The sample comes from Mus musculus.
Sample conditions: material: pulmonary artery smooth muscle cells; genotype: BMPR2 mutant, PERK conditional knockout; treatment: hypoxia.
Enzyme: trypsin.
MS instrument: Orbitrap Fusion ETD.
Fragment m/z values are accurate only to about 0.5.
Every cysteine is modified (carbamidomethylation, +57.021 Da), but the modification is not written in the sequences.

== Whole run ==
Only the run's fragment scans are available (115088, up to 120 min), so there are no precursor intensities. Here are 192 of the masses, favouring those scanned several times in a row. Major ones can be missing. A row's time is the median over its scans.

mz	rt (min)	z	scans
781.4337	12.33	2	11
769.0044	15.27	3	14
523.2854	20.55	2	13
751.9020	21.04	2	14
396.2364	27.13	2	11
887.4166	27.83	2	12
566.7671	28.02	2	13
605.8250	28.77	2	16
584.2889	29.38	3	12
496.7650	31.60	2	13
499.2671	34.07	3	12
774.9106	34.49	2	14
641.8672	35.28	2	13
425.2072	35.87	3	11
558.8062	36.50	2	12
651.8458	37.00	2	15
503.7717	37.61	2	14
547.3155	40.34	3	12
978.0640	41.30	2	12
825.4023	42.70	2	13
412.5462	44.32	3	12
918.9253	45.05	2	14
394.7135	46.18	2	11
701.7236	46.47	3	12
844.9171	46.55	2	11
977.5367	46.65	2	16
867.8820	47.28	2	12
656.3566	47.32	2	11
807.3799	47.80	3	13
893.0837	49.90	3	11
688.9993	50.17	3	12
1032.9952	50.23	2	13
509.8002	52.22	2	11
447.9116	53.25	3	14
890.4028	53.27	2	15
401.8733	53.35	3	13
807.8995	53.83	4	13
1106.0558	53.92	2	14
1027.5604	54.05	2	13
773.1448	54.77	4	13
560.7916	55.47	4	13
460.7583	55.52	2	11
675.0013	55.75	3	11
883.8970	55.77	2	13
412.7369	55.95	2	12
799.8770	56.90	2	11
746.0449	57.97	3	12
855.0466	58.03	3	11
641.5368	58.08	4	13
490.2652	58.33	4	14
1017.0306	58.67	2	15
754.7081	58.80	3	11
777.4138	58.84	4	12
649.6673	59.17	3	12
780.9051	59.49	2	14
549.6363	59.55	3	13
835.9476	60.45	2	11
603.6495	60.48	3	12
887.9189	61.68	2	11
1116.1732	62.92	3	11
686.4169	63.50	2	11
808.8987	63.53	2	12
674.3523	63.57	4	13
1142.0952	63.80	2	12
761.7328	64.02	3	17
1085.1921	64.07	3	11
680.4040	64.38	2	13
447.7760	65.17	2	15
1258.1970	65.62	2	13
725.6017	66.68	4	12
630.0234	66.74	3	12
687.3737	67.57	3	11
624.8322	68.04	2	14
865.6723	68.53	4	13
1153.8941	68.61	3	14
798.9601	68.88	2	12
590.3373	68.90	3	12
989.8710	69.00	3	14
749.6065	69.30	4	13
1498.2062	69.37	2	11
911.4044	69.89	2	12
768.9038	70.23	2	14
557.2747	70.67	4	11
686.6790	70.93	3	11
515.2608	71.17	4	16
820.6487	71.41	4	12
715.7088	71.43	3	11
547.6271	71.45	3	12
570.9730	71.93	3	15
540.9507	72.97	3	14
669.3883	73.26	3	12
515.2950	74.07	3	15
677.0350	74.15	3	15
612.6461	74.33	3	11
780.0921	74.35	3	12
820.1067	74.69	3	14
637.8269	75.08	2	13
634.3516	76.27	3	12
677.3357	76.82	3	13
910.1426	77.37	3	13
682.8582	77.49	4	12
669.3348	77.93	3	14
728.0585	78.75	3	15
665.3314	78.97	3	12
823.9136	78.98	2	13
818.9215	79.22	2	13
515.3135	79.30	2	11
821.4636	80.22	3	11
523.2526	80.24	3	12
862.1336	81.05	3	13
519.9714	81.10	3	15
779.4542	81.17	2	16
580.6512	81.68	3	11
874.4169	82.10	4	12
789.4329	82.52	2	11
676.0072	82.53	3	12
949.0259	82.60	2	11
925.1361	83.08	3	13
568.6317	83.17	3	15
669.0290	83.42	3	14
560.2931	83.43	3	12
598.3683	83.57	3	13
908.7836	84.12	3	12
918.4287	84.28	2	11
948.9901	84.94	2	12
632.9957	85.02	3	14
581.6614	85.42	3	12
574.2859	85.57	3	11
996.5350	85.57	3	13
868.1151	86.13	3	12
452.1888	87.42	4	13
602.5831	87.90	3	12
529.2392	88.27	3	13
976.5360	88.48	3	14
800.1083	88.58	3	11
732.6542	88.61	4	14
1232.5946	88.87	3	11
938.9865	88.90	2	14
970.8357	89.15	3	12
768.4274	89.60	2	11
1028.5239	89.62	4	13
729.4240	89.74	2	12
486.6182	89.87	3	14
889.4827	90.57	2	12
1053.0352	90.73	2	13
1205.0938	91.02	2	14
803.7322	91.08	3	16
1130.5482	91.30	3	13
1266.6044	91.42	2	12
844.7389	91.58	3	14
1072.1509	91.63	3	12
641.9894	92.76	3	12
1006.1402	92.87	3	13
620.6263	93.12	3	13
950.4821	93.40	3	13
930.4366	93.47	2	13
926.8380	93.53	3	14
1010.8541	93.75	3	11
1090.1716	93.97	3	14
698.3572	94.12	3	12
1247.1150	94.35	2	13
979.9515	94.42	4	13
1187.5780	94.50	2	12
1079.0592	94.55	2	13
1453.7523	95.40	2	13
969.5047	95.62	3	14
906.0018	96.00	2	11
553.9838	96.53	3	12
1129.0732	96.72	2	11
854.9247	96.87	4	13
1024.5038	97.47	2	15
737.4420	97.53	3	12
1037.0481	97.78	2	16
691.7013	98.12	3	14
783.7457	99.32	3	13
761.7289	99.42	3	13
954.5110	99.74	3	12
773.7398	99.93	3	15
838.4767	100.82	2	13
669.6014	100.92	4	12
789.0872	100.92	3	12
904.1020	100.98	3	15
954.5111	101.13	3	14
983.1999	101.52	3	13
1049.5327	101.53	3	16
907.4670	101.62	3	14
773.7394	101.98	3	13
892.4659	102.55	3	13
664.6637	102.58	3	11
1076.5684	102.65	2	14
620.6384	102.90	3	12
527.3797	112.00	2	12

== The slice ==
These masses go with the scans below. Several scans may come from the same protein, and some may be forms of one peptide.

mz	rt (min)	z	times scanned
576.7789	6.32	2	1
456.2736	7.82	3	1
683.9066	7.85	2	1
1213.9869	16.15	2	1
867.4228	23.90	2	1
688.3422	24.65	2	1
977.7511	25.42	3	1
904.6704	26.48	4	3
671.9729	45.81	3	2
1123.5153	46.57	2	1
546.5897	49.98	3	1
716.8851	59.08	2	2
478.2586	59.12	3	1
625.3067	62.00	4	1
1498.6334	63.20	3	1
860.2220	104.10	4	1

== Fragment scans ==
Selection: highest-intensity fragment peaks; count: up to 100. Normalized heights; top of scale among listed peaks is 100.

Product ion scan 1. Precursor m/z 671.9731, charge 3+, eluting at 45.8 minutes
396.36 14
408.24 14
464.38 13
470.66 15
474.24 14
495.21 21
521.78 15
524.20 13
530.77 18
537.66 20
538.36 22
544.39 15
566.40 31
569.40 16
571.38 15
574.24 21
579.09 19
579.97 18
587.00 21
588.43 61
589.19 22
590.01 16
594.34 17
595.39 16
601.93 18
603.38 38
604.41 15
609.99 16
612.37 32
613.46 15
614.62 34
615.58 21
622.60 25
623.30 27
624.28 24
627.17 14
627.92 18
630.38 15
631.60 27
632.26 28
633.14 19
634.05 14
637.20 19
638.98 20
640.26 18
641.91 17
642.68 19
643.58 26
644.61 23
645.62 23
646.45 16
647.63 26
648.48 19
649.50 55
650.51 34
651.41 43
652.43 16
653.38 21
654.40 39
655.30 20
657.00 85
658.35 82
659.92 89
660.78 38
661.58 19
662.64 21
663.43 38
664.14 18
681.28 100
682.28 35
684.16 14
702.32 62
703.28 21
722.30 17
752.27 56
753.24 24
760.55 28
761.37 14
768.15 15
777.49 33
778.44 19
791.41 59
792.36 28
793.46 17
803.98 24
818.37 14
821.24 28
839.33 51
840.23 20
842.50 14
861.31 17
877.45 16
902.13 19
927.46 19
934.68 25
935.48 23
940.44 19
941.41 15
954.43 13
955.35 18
Peak assignments:
m/z 408.24: y3
m/z 495.21: y4
m/z 681.28: y6
m/z 752.27: y7
m/z 839.33: y8
m/z 940.44: y9
m/z 470.66: y9++
m/z 544.39: y10++
m/z 657.00: y12++
m/z 474.24: b4
m/z 702.32: b6
m/z 927.46: b8
m/z 537.66: b9++
m/z 588.43: b10++
m/z 760.55: b14++
m/z 803.98: b15++
m/z 682.28: y6 13C
m/z 703.28: b6 13C
m/z 753.24: y7 13C
m/z 840.23: y8 13C
Peptide: DKDDDLPQFTSAGESFNK, probability 0.99

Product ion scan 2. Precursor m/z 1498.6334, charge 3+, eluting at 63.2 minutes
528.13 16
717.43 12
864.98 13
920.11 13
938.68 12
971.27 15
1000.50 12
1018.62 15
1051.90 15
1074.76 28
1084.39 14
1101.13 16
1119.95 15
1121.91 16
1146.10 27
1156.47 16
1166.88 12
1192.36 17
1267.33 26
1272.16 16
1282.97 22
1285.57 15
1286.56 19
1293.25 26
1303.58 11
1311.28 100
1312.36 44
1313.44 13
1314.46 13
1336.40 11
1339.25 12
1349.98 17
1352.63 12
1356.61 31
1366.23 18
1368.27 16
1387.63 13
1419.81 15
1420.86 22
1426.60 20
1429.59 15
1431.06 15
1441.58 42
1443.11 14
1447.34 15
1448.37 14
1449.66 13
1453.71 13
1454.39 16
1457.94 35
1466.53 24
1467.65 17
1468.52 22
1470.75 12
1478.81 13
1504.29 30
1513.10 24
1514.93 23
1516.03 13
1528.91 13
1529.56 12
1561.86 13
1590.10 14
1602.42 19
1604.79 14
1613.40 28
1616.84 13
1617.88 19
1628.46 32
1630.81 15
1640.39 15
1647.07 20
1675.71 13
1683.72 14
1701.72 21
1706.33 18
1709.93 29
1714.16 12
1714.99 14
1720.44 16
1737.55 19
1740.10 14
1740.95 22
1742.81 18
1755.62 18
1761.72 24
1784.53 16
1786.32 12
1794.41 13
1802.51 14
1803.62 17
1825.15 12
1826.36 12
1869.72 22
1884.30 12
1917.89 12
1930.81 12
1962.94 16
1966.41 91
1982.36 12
Peak assignments:
m/z 971.27: y8
m/z 1286.56: y11
m/z 1470.75: y13
m/z 1701.72: y15
m/z 1441.58: y25++
m/z 1917.89: y34++
m/z 1966.41: y35++
m/z 1311.28: y35+++
m/z 1740.95: b16
m/z 1604.79: b29++
m/z 1869.72: b17 or y33++
Peptide: ALSMCPPSPLGCELVKEPGCGCCMTCALAEGQ[Deamidated]SCGVYTER, probability 0.30

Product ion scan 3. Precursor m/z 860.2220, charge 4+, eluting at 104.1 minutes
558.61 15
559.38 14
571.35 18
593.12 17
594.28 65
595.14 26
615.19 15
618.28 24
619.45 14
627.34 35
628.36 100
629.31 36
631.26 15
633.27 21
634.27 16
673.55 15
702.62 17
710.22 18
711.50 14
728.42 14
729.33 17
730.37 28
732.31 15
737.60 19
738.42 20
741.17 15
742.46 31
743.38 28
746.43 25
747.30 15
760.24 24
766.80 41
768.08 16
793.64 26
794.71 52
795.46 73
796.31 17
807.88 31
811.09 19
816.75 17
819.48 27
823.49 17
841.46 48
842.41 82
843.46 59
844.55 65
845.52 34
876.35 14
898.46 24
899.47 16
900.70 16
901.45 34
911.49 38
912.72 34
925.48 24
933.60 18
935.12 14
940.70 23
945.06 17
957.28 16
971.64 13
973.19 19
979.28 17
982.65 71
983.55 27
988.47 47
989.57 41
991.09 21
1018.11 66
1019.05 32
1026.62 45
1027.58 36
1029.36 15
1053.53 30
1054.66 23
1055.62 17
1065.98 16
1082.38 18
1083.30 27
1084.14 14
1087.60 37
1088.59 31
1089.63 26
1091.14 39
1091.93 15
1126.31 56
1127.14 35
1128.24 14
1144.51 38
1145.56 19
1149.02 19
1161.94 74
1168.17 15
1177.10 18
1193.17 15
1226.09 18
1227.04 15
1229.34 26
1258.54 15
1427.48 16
Peak assignments:
m/z 571.35: y5
m/z 628.36: y6
m/z 911.49: y9
m/z 982.65: y10
m/z 1053.53: y11
m/z 933.60: y19++
m/z 991.09: y20++
m/z 1026.62: y21++
m/z 1091.14: y22++
m/z 1226.09: y25++
m/z 627.34: b6
m/z 742.46: b7
m/z 841.46: b8
m/z 988.47: b9
m/z 1087.60: b10
m/z 1144.51: b11
m/z 1193.17: b23++
m/z 629.31: y6 13C
m/z 983.55: y10 13C
m/z 1054.66: y11 13C
m/z 1088.59: b10 13C
m/z 1145.56: b11 13C
Peptide: TAVELLDVFVGLEADGEELAEAIAAGILGTLLPK, probability 0.99

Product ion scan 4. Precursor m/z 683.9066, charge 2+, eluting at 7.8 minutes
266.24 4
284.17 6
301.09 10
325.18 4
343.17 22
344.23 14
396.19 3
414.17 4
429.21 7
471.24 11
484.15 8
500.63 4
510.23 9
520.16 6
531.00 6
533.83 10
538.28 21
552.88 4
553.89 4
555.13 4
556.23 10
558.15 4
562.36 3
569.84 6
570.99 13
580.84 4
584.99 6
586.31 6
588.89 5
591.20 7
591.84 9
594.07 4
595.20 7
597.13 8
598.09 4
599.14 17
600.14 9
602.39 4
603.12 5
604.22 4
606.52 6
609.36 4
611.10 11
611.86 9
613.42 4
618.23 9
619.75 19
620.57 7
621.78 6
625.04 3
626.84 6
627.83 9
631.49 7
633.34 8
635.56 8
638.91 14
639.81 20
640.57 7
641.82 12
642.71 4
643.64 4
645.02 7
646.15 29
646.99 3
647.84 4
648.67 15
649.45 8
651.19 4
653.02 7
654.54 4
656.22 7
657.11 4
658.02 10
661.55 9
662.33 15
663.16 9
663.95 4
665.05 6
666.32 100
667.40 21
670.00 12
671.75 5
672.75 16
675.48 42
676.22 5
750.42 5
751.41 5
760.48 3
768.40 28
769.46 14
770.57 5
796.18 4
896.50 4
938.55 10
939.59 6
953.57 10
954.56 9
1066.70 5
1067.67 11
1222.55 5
Peak assignments:
m/z 429.21: y4
m/z 768.40: y7
m/z 896.50: y8
m/z 953.57: y9
m/z 414.17: b4
m/z 471.24: b5
m/z 938.55: b9
m/z 750.42: y7-H2O
m/z 751.41: y7-NH3
m/z 396.19: b4-H2O
m/z 301.09: y3 or b3
m/z 533.83: y10++ or b10++
m/z 769.46: y7 13C
m/z 939.59: b9 13C
Peptide: GKDIGKPIEKGPK, probability 0.99

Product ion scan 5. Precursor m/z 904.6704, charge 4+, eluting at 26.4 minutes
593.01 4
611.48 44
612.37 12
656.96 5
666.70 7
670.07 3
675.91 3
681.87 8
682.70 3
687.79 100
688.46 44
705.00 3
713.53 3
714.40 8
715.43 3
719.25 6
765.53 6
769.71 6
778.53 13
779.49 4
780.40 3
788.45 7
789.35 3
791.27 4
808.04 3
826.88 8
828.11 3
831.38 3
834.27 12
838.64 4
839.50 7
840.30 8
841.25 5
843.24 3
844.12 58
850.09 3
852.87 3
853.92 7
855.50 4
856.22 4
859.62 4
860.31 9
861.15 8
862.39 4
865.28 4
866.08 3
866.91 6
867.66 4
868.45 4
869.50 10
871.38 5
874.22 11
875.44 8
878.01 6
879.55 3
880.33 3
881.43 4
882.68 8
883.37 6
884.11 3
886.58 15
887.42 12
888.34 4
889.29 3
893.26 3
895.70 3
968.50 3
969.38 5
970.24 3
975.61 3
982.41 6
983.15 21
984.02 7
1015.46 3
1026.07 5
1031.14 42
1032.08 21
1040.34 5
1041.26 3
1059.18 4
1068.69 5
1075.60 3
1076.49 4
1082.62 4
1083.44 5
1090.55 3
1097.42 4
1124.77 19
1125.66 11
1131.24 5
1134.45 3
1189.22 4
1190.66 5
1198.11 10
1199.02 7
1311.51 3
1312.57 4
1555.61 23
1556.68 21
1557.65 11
Peak assignments:
m/z 714.40: y7
m/z 611.48: y12++
m/z 1031.14: y20++
m/z 687.79: y20+++
m/z 969.38: b9
m/z 1097.42: b10
m/z 1555.61: b14
m/z 778.53: b14++
m/z 826.88: b15++
m/z 1198.11: b22++
m/z 715.43: y7 13C
m/z 970.24: b9 13C
m/z 1556.68: b14 13C
Peptide: DEPAEQGELKEEAEPPAEETSQPPPSEPKGDAAR, probability 0.99

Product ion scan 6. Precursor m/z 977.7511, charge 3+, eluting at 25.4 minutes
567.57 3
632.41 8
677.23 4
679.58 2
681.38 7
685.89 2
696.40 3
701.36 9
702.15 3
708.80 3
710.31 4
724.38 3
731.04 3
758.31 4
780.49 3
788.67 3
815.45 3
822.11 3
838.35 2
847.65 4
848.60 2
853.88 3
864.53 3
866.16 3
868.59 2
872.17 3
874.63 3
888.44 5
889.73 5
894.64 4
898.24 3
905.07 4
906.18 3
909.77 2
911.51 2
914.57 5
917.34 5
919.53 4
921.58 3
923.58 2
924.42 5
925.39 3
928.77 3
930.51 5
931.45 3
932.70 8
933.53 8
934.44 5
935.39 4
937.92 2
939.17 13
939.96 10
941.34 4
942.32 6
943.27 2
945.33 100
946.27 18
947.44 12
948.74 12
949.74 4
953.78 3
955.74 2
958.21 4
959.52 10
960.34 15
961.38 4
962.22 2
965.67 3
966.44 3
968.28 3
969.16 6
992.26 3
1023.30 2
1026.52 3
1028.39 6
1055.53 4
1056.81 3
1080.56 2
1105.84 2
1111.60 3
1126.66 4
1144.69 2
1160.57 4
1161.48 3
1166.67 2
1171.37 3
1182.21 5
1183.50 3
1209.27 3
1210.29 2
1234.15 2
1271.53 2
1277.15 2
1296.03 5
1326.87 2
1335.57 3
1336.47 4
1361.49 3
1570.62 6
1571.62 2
Peak assignments:
m/z 724.38: y6
m/z 924.42: y8
m/z 1271.53: y11
m/z 1570.62: y14
m/z 1361.49: b10
m/z 939.17: b15++
m/z 632.41: b10-H3PO4++
m/z 945.33: precursor-H3PO4+++
m/z 925.39: y8 13C
m/z 1571.62: y14 13C
Peptide: IERDS[Phospho]REHEEPTTSEMAEETYSPK, probability 0.75

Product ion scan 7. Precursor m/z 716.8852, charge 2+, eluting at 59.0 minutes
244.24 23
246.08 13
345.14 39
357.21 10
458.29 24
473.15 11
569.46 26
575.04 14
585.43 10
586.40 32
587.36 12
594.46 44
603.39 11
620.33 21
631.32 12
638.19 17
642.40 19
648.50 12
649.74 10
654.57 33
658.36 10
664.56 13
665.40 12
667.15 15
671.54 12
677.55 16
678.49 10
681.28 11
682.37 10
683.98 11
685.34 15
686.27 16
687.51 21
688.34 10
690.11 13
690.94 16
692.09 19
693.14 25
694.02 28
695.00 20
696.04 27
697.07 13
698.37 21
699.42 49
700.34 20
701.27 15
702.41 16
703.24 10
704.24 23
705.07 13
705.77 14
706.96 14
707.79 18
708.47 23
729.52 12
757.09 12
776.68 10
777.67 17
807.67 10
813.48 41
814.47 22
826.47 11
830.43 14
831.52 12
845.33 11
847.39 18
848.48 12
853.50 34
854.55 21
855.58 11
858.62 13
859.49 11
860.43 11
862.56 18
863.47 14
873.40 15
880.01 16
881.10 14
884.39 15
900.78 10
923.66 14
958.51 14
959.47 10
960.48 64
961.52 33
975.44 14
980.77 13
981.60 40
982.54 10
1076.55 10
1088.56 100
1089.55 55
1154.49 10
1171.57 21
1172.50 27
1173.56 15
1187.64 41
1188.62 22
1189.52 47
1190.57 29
Peak assignments:
m/z 244.24: y2
m/z 357.21: y3
m/z 458.29: y4
m/z 586.40: y5
m/z 699.42: y6
m/z 813.48: y7
m/z 960.48: y8
m/z 1088.56: y9
m/z 1187.64: y10
m/z 594.46: y10++
m/z 246.08: b2
m/z 345.14: b3
m/z 473.15: b4
m/z 620.33: b5
m/z 847.39: b7
m/z 975.44: b8
m/z 1076.55: b9
m/z 1189.52: b10
m/z 1171.57: b10-H2O
m/z 707.79: precursor-H2O++
m/z 587.36: y5 13C
m/z 700.34: y6 13C
m/z 814.47: y7 13C
m/z 848.48: b7 13C
m/z 961.52: y8 13C
m/z 1089.55: y9 13C
m/z 1188.62: y10 13C
m/z 1190.57: b10 13C
Peptide: NMVQFNLQTLPK, probability 0.99

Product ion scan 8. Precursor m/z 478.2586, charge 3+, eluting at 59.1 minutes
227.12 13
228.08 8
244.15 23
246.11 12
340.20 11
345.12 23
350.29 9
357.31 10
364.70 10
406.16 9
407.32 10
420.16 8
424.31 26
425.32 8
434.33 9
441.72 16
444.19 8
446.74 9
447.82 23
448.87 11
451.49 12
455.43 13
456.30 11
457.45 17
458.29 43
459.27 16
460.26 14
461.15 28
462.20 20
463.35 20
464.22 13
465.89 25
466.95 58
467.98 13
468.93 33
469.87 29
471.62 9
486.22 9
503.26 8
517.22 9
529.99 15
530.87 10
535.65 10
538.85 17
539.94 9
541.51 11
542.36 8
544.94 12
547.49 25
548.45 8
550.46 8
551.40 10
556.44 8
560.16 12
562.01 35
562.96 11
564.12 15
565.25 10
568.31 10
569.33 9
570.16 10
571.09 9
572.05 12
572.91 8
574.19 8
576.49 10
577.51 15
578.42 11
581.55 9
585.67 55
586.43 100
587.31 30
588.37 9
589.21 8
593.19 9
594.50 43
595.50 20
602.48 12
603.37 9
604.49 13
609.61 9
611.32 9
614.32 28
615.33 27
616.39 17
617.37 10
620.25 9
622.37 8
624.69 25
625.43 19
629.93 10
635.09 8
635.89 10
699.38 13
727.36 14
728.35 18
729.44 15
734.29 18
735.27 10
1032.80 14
The same neutral mass as scan 7, at another charge and at about the same time. Recurring here: scan 7's b3, b5, y2, y3, y4, y5, y6 and y10++.
Peak assignments:
m/z 244.15: y2
m/z 357.31: y3
m/z 458.29: y4
m/z 586.43: y5
m/z 699.38: y6
m/z 350.29: y6++
m/z 407.32: y7++
m/z 544.94: y9++
m/z 594.50: y10++
m/z 246.11: b2
m/z 345.12: b3
m/z 620.25: b5
m/z 734.29: b6
m/z 424.31: b7++
m/z 538.85: b9++
m/z 227.12: y2-NH3
m/z 340.20: y3-NH3
m/z 568.31: y5-H2O
m/z 459.27: y4 13C
m/z 587.31: y5 13C
m/z 735.27: b6 13C
Peptide: NMVQFNLQTLPK, probability 0.99

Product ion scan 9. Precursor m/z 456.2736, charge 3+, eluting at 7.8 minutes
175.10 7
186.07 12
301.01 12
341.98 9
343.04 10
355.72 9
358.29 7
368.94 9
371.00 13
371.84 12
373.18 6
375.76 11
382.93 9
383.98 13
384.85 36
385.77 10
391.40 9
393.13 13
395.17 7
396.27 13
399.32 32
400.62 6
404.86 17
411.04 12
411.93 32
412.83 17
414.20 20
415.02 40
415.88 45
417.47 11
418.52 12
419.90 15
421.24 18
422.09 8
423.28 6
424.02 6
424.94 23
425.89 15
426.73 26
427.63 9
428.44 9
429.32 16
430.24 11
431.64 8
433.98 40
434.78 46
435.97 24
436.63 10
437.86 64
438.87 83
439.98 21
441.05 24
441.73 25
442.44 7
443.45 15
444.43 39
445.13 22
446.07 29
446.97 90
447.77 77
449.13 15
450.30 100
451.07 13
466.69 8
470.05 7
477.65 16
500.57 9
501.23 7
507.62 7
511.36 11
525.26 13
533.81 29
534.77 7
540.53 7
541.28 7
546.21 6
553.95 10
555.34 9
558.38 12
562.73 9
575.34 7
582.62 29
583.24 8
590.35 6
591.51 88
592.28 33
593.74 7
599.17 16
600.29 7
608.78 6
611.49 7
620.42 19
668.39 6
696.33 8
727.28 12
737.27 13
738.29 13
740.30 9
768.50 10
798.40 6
The same neutral mass as scan 4, at another charge and at about the same time. Recurring here: that scan's b4, y4 and y7.
Peak assignments:
m/z 429.32: y4
m/z 558.38: y5
m/z 768.50: y7
m/z 384.85: y7++
m/z 449.13: y8++
m/z 591.51: y11++
m/z 186.07: b2
m/z 414.20: b4
m/z 696.33: b7
m/z 470.05: b9++
m/z 541.28: y5-NH3
m/z 301.01: b3 or y3
m/z 396.27: b4-H2O or b8-H2O++
m/z 533.81: y10++ or b10++
m/z 450.30: precursor-H2O+++
Peptide: GKDIGKPIEKGPK, probability 0.99

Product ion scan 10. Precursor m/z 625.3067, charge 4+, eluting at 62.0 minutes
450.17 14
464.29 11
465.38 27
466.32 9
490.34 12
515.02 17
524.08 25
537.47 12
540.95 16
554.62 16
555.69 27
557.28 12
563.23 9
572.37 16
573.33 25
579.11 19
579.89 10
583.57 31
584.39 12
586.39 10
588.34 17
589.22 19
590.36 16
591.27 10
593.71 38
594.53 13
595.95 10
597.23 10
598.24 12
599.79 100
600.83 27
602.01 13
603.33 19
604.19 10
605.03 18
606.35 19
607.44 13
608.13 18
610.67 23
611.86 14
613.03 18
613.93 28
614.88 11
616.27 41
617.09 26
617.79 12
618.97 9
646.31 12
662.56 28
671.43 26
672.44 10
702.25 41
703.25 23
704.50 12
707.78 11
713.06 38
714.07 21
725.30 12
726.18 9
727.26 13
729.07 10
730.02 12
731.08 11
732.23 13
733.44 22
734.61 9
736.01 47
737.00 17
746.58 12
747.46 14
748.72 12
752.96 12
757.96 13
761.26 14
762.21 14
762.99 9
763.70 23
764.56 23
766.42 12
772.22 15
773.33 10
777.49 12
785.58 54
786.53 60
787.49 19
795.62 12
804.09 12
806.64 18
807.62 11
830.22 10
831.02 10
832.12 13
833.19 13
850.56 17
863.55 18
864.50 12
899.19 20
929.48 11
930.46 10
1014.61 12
Relative to scan 1, the neutral mass is about 484.30 Da heavier. Recurring here: that scan's b6 and b15++. Moved by the same mass, divided by the ion's charge: scan 1's y9++ to 713.06 (y14++ here), y10++ to 786.53 (y15++ here), y12++ to 899.19 (y17++ here).
Peak assignments:
m/z 583.57: y11++
m/z 662.56: y13++
m/z 713.06: y14++
m/z 786.53: y15++
m/z 850.56: y16++
m/z 899.19: y17++
m/z 599.79: y17+++
m/z 589.22: b5
m/z 702.25: b6
m/z 804.09: b15++
m/z 703.25: b6 13C
Peptide: DKDDDLPQFTSAGESFNKLVSGK, probability 0.99

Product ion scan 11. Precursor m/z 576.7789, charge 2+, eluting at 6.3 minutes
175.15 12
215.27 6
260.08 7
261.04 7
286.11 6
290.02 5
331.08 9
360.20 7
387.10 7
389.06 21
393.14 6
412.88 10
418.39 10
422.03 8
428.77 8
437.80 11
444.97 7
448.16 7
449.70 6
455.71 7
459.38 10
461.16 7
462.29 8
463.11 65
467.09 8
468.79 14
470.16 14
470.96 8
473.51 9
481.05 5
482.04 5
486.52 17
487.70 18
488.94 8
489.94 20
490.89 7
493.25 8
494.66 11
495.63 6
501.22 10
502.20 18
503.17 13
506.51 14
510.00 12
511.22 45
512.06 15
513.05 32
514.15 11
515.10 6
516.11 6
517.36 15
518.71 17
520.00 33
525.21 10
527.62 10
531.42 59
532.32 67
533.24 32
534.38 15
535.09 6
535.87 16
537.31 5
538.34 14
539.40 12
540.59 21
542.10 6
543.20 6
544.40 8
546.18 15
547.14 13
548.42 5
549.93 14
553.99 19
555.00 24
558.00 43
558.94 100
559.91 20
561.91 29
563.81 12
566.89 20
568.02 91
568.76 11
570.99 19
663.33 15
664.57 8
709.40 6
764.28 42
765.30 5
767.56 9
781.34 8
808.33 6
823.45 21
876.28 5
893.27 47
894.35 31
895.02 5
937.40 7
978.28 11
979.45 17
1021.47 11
Peak assignments:
m/z 175.15: y1
m/z 290.02: y2
m/z 663.33: y5
m/z 764.28: y6
m/z 893.27: y7
m/z 1021.47: y8
m/z 511.22: y8++
m/z 260.08: b2
m/z 389.06: b3
m/z 978.28: b8
m/z 876.28: y7-NH3
m/z 489.94: b4 or b8++
m/z 568.02: precursor-H2O++
m/z 765.30: y6 13C
m/z 894.35: y7 13C
Peptide: MKETNMKDR, probability 0.98

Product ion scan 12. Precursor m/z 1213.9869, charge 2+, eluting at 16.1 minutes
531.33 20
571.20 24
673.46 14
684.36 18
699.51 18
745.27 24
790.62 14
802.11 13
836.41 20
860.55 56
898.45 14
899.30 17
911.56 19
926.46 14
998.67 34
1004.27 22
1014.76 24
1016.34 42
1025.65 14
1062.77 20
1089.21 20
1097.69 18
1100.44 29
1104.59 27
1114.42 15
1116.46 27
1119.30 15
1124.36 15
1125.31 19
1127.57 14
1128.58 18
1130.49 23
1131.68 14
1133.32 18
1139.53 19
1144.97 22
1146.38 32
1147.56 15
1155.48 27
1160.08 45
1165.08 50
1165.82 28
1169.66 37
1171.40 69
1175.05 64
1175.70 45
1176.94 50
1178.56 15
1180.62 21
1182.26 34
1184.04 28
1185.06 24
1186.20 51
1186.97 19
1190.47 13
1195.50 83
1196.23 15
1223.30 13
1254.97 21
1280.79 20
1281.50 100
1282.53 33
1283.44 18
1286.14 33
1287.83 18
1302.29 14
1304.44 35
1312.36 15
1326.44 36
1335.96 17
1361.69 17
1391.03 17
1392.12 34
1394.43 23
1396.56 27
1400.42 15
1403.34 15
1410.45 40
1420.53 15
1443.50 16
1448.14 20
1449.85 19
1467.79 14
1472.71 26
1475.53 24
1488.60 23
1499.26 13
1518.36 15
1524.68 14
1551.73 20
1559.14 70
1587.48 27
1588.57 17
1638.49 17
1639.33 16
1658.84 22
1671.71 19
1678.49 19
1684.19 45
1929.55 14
Peak assignments:
m/z 1281.50: y11
m/z 1410.45: y12
m/z 745.27: b6
m/z 802.11: b7
m/z 1016.34: b9
m/z 1282.53: y11 13C
Peptide: CASCEHGTLEPCTATSNTNCR isolated at M+1, probability 0.85

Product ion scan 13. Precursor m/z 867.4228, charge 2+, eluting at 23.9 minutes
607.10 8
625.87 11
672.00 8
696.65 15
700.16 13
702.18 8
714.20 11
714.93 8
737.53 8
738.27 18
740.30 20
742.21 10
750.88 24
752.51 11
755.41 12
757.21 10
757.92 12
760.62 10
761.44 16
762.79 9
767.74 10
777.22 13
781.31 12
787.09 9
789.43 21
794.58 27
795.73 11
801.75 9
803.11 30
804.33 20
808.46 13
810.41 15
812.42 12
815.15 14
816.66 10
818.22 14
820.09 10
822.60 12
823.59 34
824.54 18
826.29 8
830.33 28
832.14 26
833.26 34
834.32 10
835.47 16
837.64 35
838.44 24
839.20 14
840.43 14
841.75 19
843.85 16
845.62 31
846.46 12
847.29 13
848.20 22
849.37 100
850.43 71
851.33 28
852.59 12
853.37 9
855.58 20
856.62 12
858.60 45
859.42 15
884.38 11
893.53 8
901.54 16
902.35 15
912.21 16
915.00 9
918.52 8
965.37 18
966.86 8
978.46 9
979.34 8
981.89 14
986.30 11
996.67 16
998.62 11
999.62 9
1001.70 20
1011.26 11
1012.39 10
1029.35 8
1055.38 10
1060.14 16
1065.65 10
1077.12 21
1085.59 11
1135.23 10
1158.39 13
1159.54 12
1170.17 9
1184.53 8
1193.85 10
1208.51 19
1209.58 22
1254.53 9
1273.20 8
Peak assignments:
m/z 738.27: y6
m/z 901.54: y7
m/z 1029.35: y8
m/z 833.26: b8
m/z 1208.51: b11
m/z 978.46: b9-H2O
m/z 858.60: precursor-H2O++
m/z 834.32: b8 13C
Peptide: GVGESFKKYPDYESK, probability 0.99

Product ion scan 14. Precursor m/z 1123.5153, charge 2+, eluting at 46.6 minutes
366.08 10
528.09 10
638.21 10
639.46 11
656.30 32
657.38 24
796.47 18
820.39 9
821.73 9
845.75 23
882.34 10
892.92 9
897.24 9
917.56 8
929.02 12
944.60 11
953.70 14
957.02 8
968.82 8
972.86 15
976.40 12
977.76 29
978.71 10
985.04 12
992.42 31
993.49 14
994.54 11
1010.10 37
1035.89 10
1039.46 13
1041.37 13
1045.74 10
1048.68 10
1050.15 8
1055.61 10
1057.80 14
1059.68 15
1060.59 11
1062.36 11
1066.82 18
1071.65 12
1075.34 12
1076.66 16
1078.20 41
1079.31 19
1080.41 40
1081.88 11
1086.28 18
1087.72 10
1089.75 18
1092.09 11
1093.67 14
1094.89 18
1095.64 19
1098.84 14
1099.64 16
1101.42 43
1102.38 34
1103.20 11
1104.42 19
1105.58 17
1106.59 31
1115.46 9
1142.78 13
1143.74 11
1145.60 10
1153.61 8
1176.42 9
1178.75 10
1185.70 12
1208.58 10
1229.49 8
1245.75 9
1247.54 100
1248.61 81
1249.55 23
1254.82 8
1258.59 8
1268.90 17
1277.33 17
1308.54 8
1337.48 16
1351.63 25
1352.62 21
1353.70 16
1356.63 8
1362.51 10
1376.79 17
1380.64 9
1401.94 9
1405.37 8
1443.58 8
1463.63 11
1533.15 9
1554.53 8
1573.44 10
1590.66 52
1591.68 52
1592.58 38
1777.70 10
Peak assignments:
m/z 992.42: y9
m/z 1247.54: y12
m/z 1362.51: y13
m/z 1590.66: y15
m/z 656.30: b6
m/z 1351.63: b13
m/z 638.21: b6-H2O
m/z 993.49: y9 13C
m/z 1248.61: y12 13C
m/z 1352.62: b13 13C
m/z 1591.68: y15 13C
Peptide: [Acetyl]-SAELNVPMDPSAPACPEPGHK, probability 0.90

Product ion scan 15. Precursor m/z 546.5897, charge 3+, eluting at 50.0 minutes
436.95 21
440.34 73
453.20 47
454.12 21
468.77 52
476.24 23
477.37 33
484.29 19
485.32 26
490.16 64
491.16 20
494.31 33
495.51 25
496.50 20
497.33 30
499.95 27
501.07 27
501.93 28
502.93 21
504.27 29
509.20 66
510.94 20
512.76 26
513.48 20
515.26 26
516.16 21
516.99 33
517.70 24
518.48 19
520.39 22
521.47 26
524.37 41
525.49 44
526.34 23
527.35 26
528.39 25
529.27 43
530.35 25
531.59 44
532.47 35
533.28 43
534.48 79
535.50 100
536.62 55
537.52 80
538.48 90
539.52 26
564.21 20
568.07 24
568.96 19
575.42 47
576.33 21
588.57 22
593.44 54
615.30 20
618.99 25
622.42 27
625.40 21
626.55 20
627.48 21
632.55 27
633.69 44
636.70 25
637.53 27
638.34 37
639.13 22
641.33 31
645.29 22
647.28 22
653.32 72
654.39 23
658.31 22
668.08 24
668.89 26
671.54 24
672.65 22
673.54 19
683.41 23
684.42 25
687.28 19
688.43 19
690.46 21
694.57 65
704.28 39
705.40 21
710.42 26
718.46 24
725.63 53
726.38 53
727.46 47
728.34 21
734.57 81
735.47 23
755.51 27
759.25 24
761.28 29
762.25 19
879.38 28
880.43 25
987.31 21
Peak assignments:
m/z 453.20: y3
m/z 524.37: y4
m/z 638.34: y5
m/z 879.38: y7
m/z 440.34: y7++
m/z 468.77: y8++
m/z 615.30: b5
m/z 759.25: b7
m/z 436.95: b8++
m/z 593.44: b11++
Peptide: ALWEDSGIQNAYDR, probability 0.90

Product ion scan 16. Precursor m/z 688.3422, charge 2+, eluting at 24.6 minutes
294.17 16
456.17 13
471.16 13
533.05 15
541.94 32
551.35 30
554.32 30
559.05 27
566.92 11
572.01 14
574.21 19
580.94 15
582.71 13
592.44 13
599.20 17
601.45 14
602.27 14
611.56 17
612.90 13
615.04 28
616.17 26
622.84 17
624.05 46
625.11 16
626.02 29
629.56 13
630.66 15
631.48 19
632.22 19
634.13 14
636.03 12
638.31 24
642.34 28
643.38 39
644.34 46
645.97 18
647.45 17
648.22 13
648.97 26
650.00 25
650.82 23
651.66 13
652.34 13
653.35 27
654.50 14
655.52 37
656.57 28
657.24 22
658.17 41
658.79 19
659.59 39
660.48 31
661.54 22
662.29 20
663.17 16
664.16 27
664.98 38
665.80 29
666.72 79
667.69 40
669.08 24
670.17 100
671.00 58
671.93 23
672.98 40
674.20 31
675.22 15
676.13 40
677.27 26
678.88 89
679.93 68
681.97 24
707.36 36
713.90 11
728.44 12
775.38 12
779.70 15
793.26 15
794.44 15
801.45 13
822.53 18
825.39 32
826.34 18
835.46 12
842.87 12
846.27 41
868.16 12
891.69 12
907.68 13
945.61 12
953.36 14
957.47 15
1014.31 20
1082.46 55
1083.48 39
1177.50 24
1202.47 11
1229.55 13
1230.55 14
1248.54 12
Peak assignments:
m/z 551.35: y4
m/z 822.53: y7
m/z 1082.46: y9
m/z 554.32: b4
m/z 825.39: b7
m/z 953.36: b8
m/z 1229.55: b10
m/z 294.17: b2 or y2
m/z 541.94: y9++ or b9++
m/z 826.34: b7 13C
m/z 1083.48: y9 13C
Peptide: RHMEASLQEFK, probability 0.98

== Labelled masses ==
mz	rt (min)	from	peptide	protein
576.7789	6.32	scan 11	MKETNMKDR	Cd84
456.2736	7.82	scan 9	GKDIGKPIEKGPK	Edf1
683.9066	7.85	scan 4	GKDIGKPIEKGPK	Edf1
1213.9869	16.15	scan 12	CASCEHGTLEPCTATSNTNCR isolated at M+1	Fas
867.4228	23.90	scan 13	GVGESFKKYPDYESK	Hyou1
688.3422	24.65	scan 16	RHMEASLQEFK	Igfbp5
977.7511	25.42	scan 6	IERDS[Phospho]REHEEPTTSEMAEETYSPK (uncertain)	Igfbp5, if the peptide is right
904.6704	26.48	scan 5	DEPAEQGELKEEAEPPAEETSQPPPSEPKGDAAR	Hyou1
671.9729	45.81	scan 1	DKDDDLPQFTSAGESFNK	Lap3
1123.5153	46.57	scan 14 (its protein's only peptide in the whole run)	[Acetyl]-SAELNVPMDPSAPACPEPGHK	Orai2 (rests on one peptide)
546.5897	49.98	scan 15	ALWEDSGIQNAYDR	Gna13
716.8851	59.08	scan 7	NMVQFNLQTLPK	Eif3d
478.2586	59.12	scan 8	NMVQFNLQTLPK	Eif3d
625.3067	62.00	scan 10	DKDDDLPQFTSAGESFNKLVSGK	Lap3
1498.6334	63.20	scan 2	ALSMCPPSPLGCELVKEPGCGCCMTCALAEGQ[Deamidated]SCGVYTER (only a guess)	Igfbp5, if the peptide is right
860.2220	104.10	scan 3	TAVELLDVFVGLEADGEELAEAIAAGILGTLLPK	Ghdc

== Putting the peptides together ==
- Scans 1 and 10: 2 peptides of Cytosol aminopeptidase (Lap3, Q9CPY7). These scans cover residues 44-66 of its 519 residues.
- Scans 5 and 13: 2 peptides of Hypoxia up-regulated protein 1 (Hyou1, Q9JKR6). These scans cover residues 523-537 and 614-647 of its 999 residues.